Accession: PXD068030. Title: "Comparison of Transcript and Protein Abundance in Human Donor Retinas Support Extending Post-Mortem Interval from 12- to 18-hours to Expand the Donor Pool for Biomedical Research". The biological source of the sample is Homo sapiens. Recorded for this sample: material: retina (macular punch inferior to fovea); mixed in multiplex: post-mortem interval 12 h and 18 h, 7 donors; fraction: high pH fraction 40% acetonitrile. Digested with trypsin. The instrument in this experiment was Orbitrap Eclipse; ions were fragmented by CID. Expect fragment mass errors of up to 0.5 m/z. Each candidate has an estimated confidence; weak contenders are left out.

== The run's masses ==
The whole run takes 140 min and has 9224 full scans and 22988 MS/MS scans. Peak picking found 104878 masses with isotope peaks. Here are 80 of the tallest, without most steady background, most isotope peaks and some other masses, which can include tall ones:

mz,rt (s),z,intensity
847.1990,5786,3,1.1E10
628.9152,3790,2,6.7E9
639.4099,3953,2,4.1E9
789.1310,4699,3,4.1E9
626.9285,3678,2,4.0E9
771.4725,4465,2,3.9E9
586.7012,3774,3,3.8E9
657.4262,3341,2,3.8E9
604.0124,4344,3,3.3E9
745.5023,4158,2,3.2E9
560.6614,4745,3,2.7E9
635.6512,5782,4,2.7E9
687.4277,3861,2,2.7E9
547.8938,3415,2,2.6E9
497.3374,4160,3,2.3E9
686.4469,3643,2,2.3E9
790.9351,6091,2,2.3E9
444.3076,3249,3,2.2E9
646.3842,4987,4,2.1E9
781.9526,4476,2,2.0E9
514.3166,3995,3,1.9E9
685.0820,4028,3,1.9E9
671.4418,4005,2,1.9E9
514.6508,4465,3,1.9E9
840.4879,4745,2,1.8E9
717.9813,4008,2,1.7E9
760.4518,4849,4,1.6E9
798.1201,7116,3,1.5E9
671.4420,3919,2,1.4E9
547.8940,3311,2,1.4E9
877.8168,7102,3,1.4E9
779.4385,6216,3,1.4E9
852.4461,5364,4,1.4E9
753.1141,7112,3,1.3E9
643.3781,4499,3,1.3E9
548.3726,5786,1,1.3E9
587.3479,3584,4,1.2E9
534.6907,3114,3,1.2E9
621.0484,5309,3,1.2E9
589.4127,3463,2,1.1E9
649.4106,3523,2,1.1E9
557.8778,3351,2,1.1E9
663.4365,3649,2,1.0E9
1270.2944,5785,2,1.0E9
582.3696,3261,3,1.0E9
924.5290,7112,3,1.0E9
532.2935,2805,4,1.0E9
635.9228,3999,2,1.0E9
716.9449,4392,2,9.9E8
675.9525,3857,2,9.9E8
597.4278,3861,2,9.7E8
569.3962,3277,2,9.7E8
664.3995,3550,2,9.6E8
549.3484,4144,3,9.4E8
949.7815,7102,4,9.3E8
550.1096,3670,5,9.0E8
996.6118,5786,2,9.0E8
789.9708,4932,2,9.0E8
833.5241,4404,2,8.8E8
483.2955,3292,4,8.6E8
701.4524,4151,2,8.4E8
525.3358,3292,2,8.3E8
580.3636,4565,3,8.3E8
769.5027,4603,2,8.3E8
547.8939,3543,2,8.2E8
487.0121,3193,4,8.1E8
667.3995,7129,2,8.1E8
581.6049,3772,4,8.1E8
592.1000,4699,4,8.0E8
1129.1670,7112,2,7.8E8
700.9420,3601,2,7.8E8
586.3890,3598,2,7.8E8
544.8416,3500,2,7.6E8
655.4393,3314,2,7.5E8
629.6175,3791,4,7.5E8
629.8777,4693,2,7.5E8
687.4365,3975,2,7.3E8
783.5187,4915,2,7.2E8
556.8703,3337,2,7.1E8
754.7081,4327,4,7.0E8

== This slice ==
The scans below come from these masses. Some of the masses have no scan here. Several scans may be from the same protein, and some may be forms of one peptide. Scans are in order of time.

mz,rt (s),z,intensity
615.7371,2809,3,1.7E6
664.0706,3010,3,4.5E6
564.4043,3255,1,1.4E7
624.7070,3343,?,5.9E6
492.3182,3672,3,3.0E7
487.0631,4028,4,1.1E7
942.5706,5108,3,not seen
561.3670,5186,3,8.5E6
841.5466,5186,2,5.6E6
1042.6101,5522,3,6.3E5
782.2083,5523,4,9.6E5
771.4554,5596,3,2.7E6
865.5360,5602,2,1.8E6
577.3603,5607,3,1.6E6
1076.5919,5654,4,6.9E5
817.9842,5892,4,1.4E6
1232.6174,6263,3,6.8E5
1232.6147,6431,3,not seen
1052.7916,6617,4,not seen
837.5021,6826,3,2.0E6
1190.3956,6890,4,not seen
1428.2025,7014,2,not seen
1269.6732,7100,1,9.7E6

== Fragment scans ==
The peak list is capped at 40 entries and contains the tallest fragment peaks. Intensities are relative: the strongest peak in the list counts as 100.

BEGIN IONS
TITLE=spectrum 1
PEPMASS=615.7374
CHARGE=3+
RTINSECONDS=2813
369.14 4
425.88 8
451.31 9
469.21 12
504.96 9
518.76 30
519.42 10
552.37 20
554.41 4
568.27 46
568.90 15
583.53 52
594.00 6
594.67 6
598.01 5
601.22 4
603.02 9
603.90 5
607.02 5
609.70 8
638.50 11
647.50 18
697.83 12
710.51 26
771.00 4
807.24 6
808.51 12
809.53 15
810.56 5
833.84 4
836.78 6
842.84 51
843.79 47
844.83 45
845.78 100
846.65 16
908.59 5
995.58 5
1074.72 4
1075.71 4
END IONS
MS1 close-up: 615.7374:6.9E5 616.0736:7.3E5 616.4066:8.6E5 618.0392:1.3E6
Assignment: (+304.21)-K(+304.21)ISVVSATK(+304.21)
Estimated probability: 0.99
Protein: Apoptotic chromatin condensation inducer in the nucleus (ACIN1, Q9UKV3)
Labelled peaks: 425.88 -> b2++ | 451.31 -> y1 | 469.21 -> b3++ | 518.76 -> b4++ | 552.37 -> y2 | 568.27 -> b5++ | 603.02 -> b6-H2O++ | 638.50 -> b7-H2O++ | 647.50 -> b7++ | 697.83 -> b8++ | 710.51 -> y4 | 809.53 -> y5 | 810.56 -> y5 isotope | 908.59 -> y6 | 995.58 -> y7

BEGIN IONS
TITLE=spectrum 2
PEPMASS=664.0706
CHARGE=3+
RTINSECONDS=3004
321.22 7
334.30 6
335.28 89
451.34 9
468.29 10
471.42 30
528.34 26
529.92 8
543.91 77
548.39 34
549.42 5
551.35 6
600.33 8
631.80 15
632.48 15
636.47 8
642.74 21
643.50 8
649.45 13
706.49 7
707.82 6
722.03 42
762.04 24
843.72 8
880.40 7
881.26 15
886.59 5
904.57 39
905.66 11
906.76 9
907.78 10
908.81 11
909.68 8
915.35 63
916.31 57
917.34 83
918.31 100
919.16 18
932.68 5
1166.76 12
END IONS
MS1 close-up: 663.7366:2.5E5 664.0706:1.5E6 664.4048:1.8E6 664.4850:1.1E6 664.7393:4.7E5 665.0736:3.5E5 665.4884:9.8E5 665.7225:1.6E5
Assignment: (+304.21)-YWK(+304.21)PTGTPK(+304.21)
Estimated probability: 0.99
Protein: Monoglyceride lipase (MGLL, Q99685)
Labelled peaks: 451.34 -> y1 | 468.29 -> b1 | 543.91 -> b3++ | 548.39 -> y2 | 549.42 -> y2 isotope | 632.48 -> y3-NH3 | 636.47 -> b2-H2O | 642.74 -> b5++ | 649.45 -> y3 | 706.49 -> y4 | 722.03 -> b7++ | 886.59 -> y6-H2O | 904.57 -> y6 | 905.66 -> y6 isotope

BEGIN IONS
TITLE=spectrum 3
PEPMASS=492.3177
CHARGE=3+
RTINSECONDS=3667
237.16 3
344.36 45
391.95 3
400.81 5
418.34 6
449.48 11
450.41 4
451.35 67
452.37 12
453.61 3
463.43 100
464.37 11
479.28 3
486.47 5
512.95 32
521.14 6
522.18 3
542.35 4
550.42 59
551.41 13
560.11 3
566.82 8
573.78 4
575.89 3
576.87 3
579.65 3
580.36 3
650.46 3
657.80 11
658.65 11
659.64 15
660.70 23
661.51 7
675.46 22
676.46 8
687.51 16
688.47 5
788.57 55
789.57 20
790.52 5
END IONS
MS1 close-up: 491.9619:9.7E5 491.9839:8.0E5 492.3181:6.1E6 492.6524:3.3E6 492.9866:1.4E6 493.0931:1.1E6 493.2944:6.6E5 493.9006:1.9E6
Assignment: unassigned

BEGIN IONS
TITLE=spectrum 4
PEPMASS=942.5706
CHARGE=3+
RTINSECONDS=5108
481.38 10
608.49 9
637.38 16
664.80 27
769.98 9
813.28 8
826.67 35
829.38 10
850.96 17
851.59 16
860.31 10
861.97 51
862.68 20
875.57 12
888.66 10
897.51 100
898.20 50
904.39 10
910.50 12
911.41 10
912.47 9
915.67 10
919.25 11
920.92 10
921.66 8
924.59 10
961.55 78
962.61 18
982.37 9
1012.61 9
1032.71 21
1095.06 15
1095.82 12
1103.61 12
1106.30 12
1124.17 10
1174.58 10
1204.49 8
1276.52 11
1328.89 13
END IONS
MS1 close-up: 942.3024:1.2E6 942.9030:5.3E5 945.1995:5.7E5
Assignment: (+304.21)-K(+304.21)DYSLLPLLAAAPQVGEK(+304.21)
Estimated probability: 0.99
Protein: Coilin (COIL, P38432)
Labelled peaks: 481.38 -> y6++ | 608.49 -> b5++ | 637.38 -> y3 | 769.98 -> b8++ | 826.67 -> b9++ | 861.97 -> b10++ | 862.68 -> y14++ | 888.66 -> b11-H2O++ | 897.51 -> b11++ | 961.55 -> y6 | 962.61 -> y6 isotope | 1032.71 -> y7 | 1095.06 -> b15++ | 1103.61 -> y8 | 1124.17 -> b16++ | 1174.58 -> y9 | 1328.89 -> b6

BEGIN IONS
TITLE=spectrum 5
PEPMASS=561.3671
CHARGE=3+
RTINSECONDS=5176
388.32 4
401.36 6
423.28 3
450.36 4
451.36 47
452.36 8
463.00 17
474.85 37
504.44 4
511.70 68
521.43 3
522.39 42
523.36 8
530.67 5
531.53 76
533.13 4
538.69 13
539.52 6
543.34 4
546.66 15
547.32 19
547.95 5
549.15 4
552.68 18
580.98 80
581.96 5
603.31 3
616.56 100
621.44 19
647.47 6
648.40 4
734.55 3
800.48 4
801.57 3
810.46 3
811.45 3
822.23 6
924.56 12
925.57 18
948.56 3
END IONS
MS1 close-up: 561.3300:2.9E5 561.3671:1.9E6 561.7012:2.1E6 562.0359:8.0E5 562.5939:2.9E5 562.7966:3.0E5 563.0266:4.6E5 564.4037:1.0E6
Assignment: (+304.21)-AVVNIFLVAK(+304.21)
Estimated probability: 0.99
Protein: Vesicular inhibitory amino acid transporter (SLC32A1, Q9H598)
Labelled peaks: 401.36 -> b5++ | 451.36 -> y1 | 452.36 -> y1 isotope | 474.85 -> b6++ | 504.44 -> y2-H2O | 522.39 -> y2 | 523.36 -> y2 isotope | 531.53 -> b7++ | 546.66 -> y7-NH3++ or a3 | 580.98 -> b8++ | 616.56 -> b9++ | 621.44 -> y3 | 734.55 -> y4 | 948.56 -> b6

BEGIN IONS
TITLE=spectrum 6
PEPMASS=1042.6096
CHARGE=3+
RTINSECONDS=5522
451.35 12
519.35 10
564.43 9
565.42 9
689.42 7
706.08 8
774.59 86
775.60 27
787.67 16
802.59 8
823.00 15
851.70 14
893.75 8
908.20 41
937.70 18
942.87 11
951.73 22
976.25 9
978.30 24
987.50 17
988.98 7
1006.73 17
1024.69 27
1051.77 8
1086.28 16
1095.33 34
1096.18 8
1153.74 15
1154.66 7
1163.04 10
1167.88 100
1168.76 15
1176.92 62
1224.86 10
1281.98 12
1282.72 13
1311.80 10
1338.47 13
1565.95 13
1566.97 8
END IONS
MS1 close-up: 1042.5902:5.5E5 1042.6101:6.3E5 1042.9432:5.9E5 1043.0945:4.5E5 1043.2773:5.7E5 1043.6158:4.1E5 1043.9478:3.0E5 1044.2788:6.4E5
Assignment: (+304.21)-IK(+304.21)DLGQFYAGLSAESYPIIK(+304.21)
Estimated probability: 0.99
Protein: EPM2A-interacting protein 1 (EPM2AIP1, Q7L775)
Labelled peaks: 451.35 -> y1 | 564.43 -> y2 | 706.08 -> b7++ | 774.59 -> y4 | 775.60 -> y4 isotope | 787.67 -> b8++ | 823.00 -> b9++ | 851.70 -> b10++ | 908.20 -> b11++ | 937.70 -> y5 | 942.87 -> b12-H2O++ | 951.73 -> b12++ | 978.30 -> b13-H2O++ | 1006.73 -> y6-H2O | 1024.69 -> y6 | 1051.77 -> b14++ | 1086.28 -> b15-H2O++ | 1095.33 -> b15++ | 1153.74 -> y7 | 1154.66 -> y7 isotope | 1167.88 -> b16-H2O++ | 1176.92 -> b16++ | 1224.86 -> y8 | 1281.98 -> b18++ | 1311.80 -> y9 | 1338.47 -> b19++

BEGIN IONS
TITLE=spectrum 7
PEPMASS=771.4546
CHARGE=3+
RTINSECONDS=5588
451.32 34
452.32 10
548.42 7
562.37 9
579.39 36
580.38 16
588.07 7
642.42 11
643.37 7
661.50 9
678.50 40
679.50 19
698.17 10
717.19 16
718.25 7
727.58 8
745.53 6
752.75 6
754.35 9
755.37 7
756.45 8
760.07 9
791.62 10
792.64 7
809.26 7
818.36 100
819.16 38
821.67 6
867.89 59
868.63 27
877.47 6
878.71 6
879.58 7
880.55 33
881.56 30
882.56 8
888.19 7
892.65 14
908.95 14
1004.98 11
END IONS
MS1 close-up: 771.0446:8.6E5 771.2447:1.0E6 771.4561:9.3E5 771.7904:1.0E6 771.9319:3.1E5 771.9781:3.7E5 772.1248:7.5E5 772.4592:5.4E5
Assignment: (+304.21)-IYWLPLTDSQIVQK(+304.21)
Estimated probability: 0.90
Protein: Apoptotic chromatin condensation inducer in the nucleus (ACIN1, Q9UKV3)
Labelled peaks: 451.32 -> y1 | 452.32 -> y1 isotope | 562.37 -> y2-NH3 | 579.39 -> y2 | 580.38 -> y2 isotope | 661.50 -> y3-NH3 | 678.50 -> y3 | 679.50 -> y3 isotope | 717.19 -> y10++ | 791.62 -> y4 | 818.36 -> b11++ | 867.89 -> b12++ | 880.55 -> b4

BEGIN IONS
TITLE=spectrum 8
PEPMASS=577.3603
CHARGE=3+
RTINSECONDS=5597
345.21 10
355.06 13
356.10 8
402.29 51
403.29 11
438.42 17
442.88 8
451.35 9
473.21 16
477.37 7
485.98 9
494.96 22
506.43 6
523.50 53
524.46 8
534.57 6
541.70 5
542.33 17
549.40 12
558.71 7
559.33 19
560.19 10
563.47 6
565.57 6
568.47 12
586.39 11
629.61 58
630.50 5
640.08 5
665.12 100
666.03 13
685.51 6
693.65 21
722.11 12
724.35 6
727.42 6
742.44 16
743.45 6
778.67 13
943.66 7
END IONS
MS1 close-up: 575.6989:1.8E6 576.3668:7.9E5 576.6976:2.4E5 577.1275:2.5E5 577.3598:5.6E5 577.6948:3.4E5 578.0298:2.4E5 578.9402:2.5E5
Assignment: (+304.21)-VFPGVALGVIAGGIR
Estimated probability: 0.99
Protein: NADP-dependent malic enzyme, mitochondrial (ME3, Q16798)
Labelled peaks: 345.21 -> y3 | 402.29 -> y4 | 403.29 -> y4 isotope | 438.42 -> b6++ | 473.21 -> y5 | 485.98 -> b7-H2O++ | 494.96 -> b7++ | 523.50 -> b8++ | 542.33 -> y12++ | 586.39 -> y6 | 629.61 -> b10++ | 665.12 -> b11++ | 685.51 -> y7 | 693.65 -> b12++ | 722.11 -> b13++ | 742.44 -> y8 | 743.45 -> y8 isotope | 778.67 -> b14++

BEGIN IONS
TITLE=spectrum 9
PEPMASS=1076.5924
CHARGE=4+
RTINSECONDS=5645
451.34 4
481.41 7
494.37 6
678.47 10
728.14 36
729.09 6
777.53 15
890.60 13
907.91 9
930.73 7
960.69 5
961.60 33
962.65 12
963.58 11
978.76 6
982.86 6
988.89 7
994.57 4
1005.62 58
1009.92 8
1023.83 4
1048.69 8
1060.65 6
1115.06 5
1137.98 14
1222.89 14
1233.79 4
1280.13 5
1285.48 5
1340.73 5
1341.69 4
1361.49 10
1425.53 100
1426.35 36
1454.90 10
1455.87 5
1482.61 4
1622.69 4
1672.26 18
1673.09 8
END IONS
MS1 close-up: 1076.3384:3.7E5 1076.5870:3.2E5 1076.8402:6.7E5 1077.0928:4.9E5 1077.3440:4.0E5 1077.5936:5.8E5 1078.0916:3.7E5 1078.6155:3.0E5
Assignment: (+304.21)-SIQFVDWC(+57.02)PTGFK(+304.21)VGINYQPPTVVPGGDLAK(+304.21)
Estimated probability: 0.90
Protein: Tubulin alpha-1B chain (TUBA1B, P68363) (or a close relative)
Labelled peaks: 451.34 -> y1 | 481.41 -> y7++ | 728.14 -> y12++ | 930.73 -> y15++ | 961.60 -> y7 | 962.65 -> y7 isotope | 988.89 -> y23+++ | 994.57 -> b6 | 1060.65 -> y8 | 1137.98 -> b14++ | 1222.89 -> b16++ | 1340.73 -> b8 | 1341.69 -> b8 isotope | 1361.49 -> b18++ | 1425.53 -> b19++ | 1454.90 -> y12 | 1455.87 -> y12 isotope | 1482.61 -> y23++ | 1622.69 -> b23++ | 1672.26 -> b24++

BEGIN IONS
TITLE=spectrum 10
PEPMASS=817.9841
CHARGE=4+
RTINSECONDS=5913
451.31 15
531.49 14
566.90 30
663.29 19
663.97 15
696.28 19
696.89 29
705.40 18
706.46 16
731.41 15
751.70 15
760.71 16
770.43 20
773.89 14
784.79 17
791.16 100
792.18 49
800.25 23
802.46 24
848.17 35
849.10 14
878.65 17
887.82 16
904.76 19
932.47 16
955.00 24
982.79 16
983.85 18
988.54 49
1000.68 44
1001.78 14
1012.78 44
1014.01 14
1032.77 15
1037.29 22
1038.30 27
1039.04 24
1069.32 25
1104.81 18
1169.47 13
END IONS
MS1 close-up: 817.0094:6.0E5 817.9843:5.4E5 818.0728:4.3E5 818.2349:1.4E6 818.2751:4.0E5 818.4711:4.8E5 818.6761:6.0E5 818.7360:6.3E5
Assignment: (+304.21)-ASGVSLLEALDTILPPTRPTDK(+304.21)PLR
Estimated probability: 0.90
Protein: Elongation factor 1-alpha 2 (EEF1A2, Q05639)
Labelled peaks: 731.41 -> b12++ | 848.17 -> y12++ | 904.76 -> y13++ | 932.47 -> y5 or b7 | 955.00 -> y14++ | 1012.78 -> y15++ | 1069.32 -> y16++ | 1104.81 -> y17++ | 1169.47 -> y18++ or b20++

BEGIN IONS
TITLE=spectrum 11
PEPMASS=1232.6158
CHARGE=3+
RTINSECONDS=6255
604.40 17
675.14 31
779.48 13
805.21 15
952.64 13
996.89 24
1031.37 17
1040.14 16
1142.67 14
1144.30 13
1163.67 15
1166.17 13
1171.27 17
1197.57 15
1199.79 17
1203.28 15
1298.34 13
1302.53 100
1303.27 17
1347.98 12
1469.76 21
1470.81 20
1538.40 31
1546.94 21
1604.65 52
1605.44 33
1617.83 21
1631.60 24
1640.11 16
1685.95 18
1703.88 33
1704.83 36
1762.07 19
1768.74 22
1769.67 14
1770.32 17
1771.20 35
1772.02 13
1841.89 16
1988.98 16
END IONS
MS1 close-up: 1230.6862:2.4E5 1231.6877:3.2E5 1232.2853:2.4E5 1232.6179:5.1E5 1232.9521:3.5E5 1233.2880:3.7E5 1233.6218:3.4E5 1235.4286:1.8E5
Assignment: (+304.21)-LADQC(+57.02)TGLQGFLVFHSFGGGTGSGFTSLLMER at M+1
Estimated probability: 0.80
Lower-ranked matches: other (confidence 0.20)
Protein: Tubulin alpha-1B chain (TUBA1B, P68363) (or a close relative), if the peptide is right
Labelled peaks: 604.40 -> b3 | 675.14 -> b10++ | 805.21 -> b12++ | 1031.37 -> b16-H2O++ or y29+++ | 1040.14 -> b16++ | 1163.67 -> b8 | 1197.57 -> y11 | 1469.76 -> y15 | 1470.81 -> y15 isotope | 1703.88 -> y17 | 1704.83 -> y17 isotope

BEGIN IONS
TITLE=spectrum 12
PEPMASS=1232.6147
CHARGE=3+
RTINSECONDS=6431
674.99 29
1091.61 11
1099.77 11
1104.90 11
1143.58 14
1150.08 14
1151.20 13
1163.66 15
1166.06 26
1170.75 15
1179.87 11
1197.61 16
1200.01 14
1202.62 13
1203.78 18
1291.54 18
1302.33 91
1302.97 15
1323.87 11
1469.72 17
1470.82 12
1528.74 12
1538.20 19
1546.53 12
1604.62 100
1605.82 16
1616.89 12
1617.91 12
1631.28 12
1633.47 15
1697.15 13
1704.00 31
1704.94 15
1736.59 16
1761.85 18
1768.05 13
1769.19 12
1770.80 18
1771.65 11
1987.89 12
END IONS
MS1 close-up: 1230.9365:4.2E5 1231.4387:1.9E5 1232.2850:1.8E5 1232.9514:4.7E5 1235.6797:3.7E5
Assignment: (+304.21)-LADQC(+57.02)TGLQGFLVFHSFGGGTGSGFTSLLMER at M+1
Estimated probability: 0.85
Lower-ranked matches: (+304.21)-LADQC(+57.02)TGLQ(+0.98)GFLVFHSFGGGTGSGFTSLLMER (confidence 0.05)
The 1 Da shift has two readings: isotope or deamidation.
Protein: Tubulin alpha-1B chain (TUBA1B, P68363) (or a close relative)
Labelled peaks (top candidate): 674.99 -> b10++ | 1091.61 -> y21-H2O++ | 1163.66 -> b8 | 1170.75 -> b19++ | 1197.61 -> y11 | 1202.62 -> y23++ | 1291.54 -> b9 | 1469.72 -> y15 | 1470.82 -> y15 isotope | 1546.53 -> y29++ | 1616.89 -> y16 | 1617.91 -> y16 isotope | 1704.00 -> y17 | 1704.94 -> y17 isotope | 1987.89 -> y19

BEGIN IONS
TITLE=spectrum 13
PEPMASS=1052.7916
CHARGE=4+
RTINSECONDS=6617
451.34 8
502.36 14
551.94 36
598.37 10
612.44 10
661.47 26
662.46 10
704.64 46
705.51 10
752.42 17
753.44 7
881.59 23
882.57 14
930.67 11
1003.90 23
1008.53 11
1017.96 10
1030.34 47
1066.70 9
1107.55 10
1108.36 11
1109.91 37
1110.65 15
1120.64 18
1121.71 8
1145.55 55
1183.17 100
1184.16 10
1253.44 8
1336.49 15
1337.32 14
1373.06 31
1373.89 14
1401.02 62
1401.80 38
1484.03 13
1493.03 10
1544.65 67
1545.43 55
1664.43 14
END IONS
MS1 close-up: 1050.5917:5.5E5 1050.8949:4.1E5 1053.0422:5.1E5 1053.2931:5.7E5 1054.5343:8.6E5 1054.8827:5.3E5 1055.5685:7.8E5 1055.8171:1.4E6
Assignment: (+304.21)-IGYNPATVPFVPISGWHGDN(+0.98)MLEPSPNMPWFK(+304.21)
Estimated probability: 0.35
Lower-ranked matches: (+304.21)-IGYNPATVPFVPISGWHGDNMLEPSPNMPWFK(+304.21) at M+1 (confidence 0.35); (+304.21)-IGYNPATVPFVPISGWHGDNMLEPSPN(+0.98)MPWFK(+304.21) (confidence 0.10); other (confidence 0.20)
Protein: Elongation factor 1-alpha 2 (EEF1A2, Q05639), if the peptide is right
Labelled peaks (top candidate): 451.34 -> y1 | 598.37 -> y2 | 612.44 -> y7++ | 704.64 -> y9++ | 752.42 -> b4 | 753.44 -> b4 isotope | 881.59 -> y4 | 882.57 -> y4 isotope | 1030.34 -> y24+++ | 1120.64 -> b8 | 1121.71 -> b8 isotope | 1336.49 -> b22++ | 1373.06 -> y21++ | 1401.02 -> b23++ | 1493.03 -> b25++ | 1544.65 -> y24++ | 1664.43 -> b28++

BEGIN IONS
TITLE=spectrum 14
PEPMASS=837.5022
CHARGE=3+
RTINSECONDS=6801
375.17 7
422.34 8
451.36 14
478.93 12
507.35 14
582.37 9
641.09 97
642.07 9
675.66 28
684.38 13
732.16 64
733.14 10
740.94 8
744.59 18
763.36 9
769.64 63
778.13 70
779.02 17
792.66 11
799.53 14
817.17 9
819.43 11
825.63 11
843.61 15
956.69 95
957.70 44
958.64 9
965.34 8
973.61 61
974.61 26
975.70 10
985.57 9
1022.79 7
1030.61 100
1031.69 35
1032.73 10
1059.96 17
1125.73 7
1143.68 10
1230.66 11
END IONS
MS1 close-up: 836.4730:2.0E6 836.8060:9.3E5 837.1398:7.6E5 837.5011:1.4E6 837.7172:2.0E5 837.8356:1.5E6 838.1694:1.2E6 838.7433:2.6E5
Assignment: (+304.21)-VLNLVLPNLSLGPIDSSVLSR
Estimated probability: 0.90
Protein: Monoglyceride lipase (MGLL, Q99685)
Labelled peaks: 375.17 -> y3 | 422.34 -> b5++ | 641.09 -> b9++ | 675.66 -> b10-H2O++ | 684.38 -> b10++ | 732.16 -> b11-H2O++ | 740.94 -> b11++ | 744.59 -> b4 | 763.36 -> y7 | 769.64 -> b12++ | 778.13 -> y15++ | 825.63 -> b5-H2O or y16-H2O++ | 843.61 -> b5 | 956.69 -> b6 | 957.70 -> b6 isotope | 973.61 -> y9 | 974.61 -> y9 isotope | 1030.61 -> y10 | 1031.69 -> y10 isotope | 1059.96 -> b18-H2O++ | 1143.68 -> y11 | 1230.66 -> y12

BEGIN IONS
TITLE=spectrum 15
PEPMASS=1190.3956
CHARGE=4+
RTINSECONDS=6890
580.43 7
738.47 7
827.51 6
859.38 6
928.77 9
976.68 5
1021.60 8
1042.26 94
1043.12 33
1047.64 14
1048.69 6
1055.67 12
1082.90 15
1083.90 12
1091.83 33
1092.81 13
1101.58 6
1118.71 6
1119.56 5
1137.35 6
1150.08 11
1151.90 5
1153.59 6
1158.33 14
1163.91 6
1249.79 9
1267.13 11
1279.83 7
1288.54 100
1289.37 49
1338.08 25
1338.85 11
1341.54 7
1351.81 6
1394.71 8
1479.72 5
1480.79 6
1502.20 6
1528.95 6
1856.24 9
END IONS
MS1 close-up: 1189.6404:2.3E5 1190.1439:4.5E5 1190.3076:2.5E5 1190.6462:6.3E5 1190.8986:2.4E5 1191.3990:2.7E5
Assignment: (+304.21)-FDGALNVDLTEFQTN(+0.98)LVPYPRIHFPLATYAPVISAEK(+304.21) at M+2
Estimated probability: 0.45
Lower-ranked matches: (+304.21)-FDGALN(+0.98)VDLTEFQTNLVPYPRIHFPLATYAPVISAEK(+304.21) at M+2 (confidence 0.25); (+304.21)-FDGALNVDLTEFQ(+0.98)TNLVPYPRIHFPLATYAPVISAEK(+304.21) at M+2 (confidence 0.15); other (confidence 0.15)
Protein: Tubulin alpha-1B chain (TUBA1B, P68363) (or a close relative)
Labelled peaks (top candidate): 580.43 -> y2 | 738.47 -> y4 | 928.77 -> b14++ | 1021.60 -> b7 | 1047.64 -> y7 | 1048.69 -> y7 isotope | 1118.71 -> y8 | 1249.79 -> b9 | 1479.72 -> b11 | 1480.79 -> b11 isotope | 1502.20 -> y24++

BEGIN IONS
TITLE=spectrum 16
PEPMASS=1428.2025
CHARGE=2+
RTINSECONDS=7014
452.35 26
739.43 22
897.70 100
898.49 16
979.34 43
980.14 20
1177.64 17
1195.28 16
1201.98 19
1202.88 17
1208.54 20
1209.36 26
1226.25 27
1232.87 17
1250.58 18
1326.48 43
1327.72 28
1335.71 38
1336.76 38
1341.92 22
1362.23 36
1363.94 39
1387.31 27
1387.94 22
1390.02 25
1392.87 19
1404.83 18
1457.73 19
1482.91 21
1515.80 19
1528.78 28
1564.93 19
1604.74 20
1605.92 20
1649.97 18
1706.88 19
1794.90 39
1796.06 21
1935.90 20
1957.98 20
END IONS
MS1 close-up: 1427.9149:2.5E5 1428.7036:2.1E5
Assignment: (+304.21)-FPEELTQTFMSC(+57.02)NLITGMFQR at M+1
Estimated probability: 0.85
Lower-ranked matches: other (confidence 0.15)
Protein: Elongation factor 1-gamma (EEF1G, P26641)
Labelled peaks: 452.35 -> b1 | 739.43 -> y6 | 1201.98 -> y20++ | 1250.58 -> b8 | 1326.48 -> y11 | 1457.73 -> y12 | 1528.78 -> b10 | 1604.74 -> y13 | 1605.92 -> y13 isotope

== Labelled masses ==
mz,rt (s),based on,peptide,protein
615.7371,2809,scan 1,(+304.21)-K(+304.21)ISVVSATK(+304.21),ACIN1
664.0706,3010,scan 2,(+304.21)-YWK(+304.21)PTGTPK(+304.21),MGLL
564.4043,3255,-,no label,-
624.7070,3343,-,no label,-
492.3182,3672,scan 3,no label,-
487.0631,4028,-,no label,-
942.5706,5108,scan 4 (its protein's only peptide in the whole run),(+304.21)-K(+304.21)DYSLLPLLAAAPQVGEK(+304.21),COIL (rests on one peptide)
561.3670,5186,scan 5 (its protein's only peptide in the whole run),(+304.21)-AVVNIFLVAK(+304.21),SLC32A1 (rests on one peptide)
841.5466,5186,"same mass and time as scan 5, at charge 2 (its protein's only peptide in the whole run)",(+304.21)-AVVNIFLVAK(+304.21),SLC32A1 (rests on one peptide)
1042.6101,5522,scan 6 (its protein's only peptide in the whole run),(+304.21)-IK(+304.21)DLGQFYAGLSAESYPIIK(+304.21),EPM2AIP1 (rests on one peptide)
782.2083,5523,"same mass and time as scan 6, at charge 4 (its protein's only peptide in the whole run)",(+304.21)-IK(+304.21)DLGQFYAGLSAESYPIIK(+304.21),EPM2AIP1 (rests on one peptide)
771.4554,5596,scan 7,(+304.21)-IYWLPLTDSQIVQK(+304.21),ACIN1
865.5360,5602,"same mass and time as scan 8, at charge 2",(+304.21)-VFPGVALGVIAGGIR,ME3
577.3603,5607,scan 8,(+304.21)-VFPGVALGVIAGGIR,ME3
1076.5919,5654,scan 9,(+304.21)-SIQFVDWC(+57.02)PTGFK(+304.21)VGINYQPPTVVPGGDLAK(+304.21),TUBA1B (or a close relative)
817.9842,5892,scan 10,(+304.21)-ASGVSLLEALDTILPPTRPTDK(+304.21)PLR,EEF1A2
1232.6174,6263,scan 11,(+304.21)-LADQC(+57.02)TGLQGFLVFHSFGGGTGSGFTSLLMER at M+1 (uncertain),"TUBA1B (or a close relative), if the peptide is right"
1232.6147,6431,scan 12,(+304.21)-LADQC(+57.02)TGLQGFLVFHSFGGGTGSGFTSLLMER at M+1,TUBA1B (or a close relative)
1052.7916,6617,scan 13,(+304.21)-IGYNPATVPFVPISGWHGDN(+0.98)MLEPSPNMPWFK(+304.21) (only a guess),"EEF1A2, if the peptide is right"
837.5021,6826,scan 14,(+304.21)-VLNLVLPNLSLGPIDSSVLSR,MGLL
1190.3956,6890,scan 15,(+304.21)-FDGALNVDLTEFQTN(+0.98)LVPYPRIHFPLATYAPVISAEK(+304.21) at M+2 (uncertain),TUBA1B (or a close relative)
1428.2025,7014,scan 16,(+304.21)-FPEELTQTFMSC(+57.02)NLITGMFQR at M+1,EEF1G
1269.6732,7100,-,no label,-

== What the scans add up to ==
- Scans 1 and 7: 2 peptides of Apoptotic chromatin condensation inducer in the nucleus (ACIN1, Q9UKV3). These scans cover residues 823-831 and 1224-1237 of its 1341 residues.
- Scans 2 and 14: 2 peptides of Monoglyceride lipase (MGLL, Q99685). These scans cover residues 34-42 and 166-186 of its 303 residues.
- Scans 9, 12 and 15: 3 peptides of Tubulin alpha-1B chain (TUBA1B, P68363). These scans cover residues 125-156, 244-280 and 340-370 of its 451 residues. Each could also come from a close relative. Scan 11 may belong here too.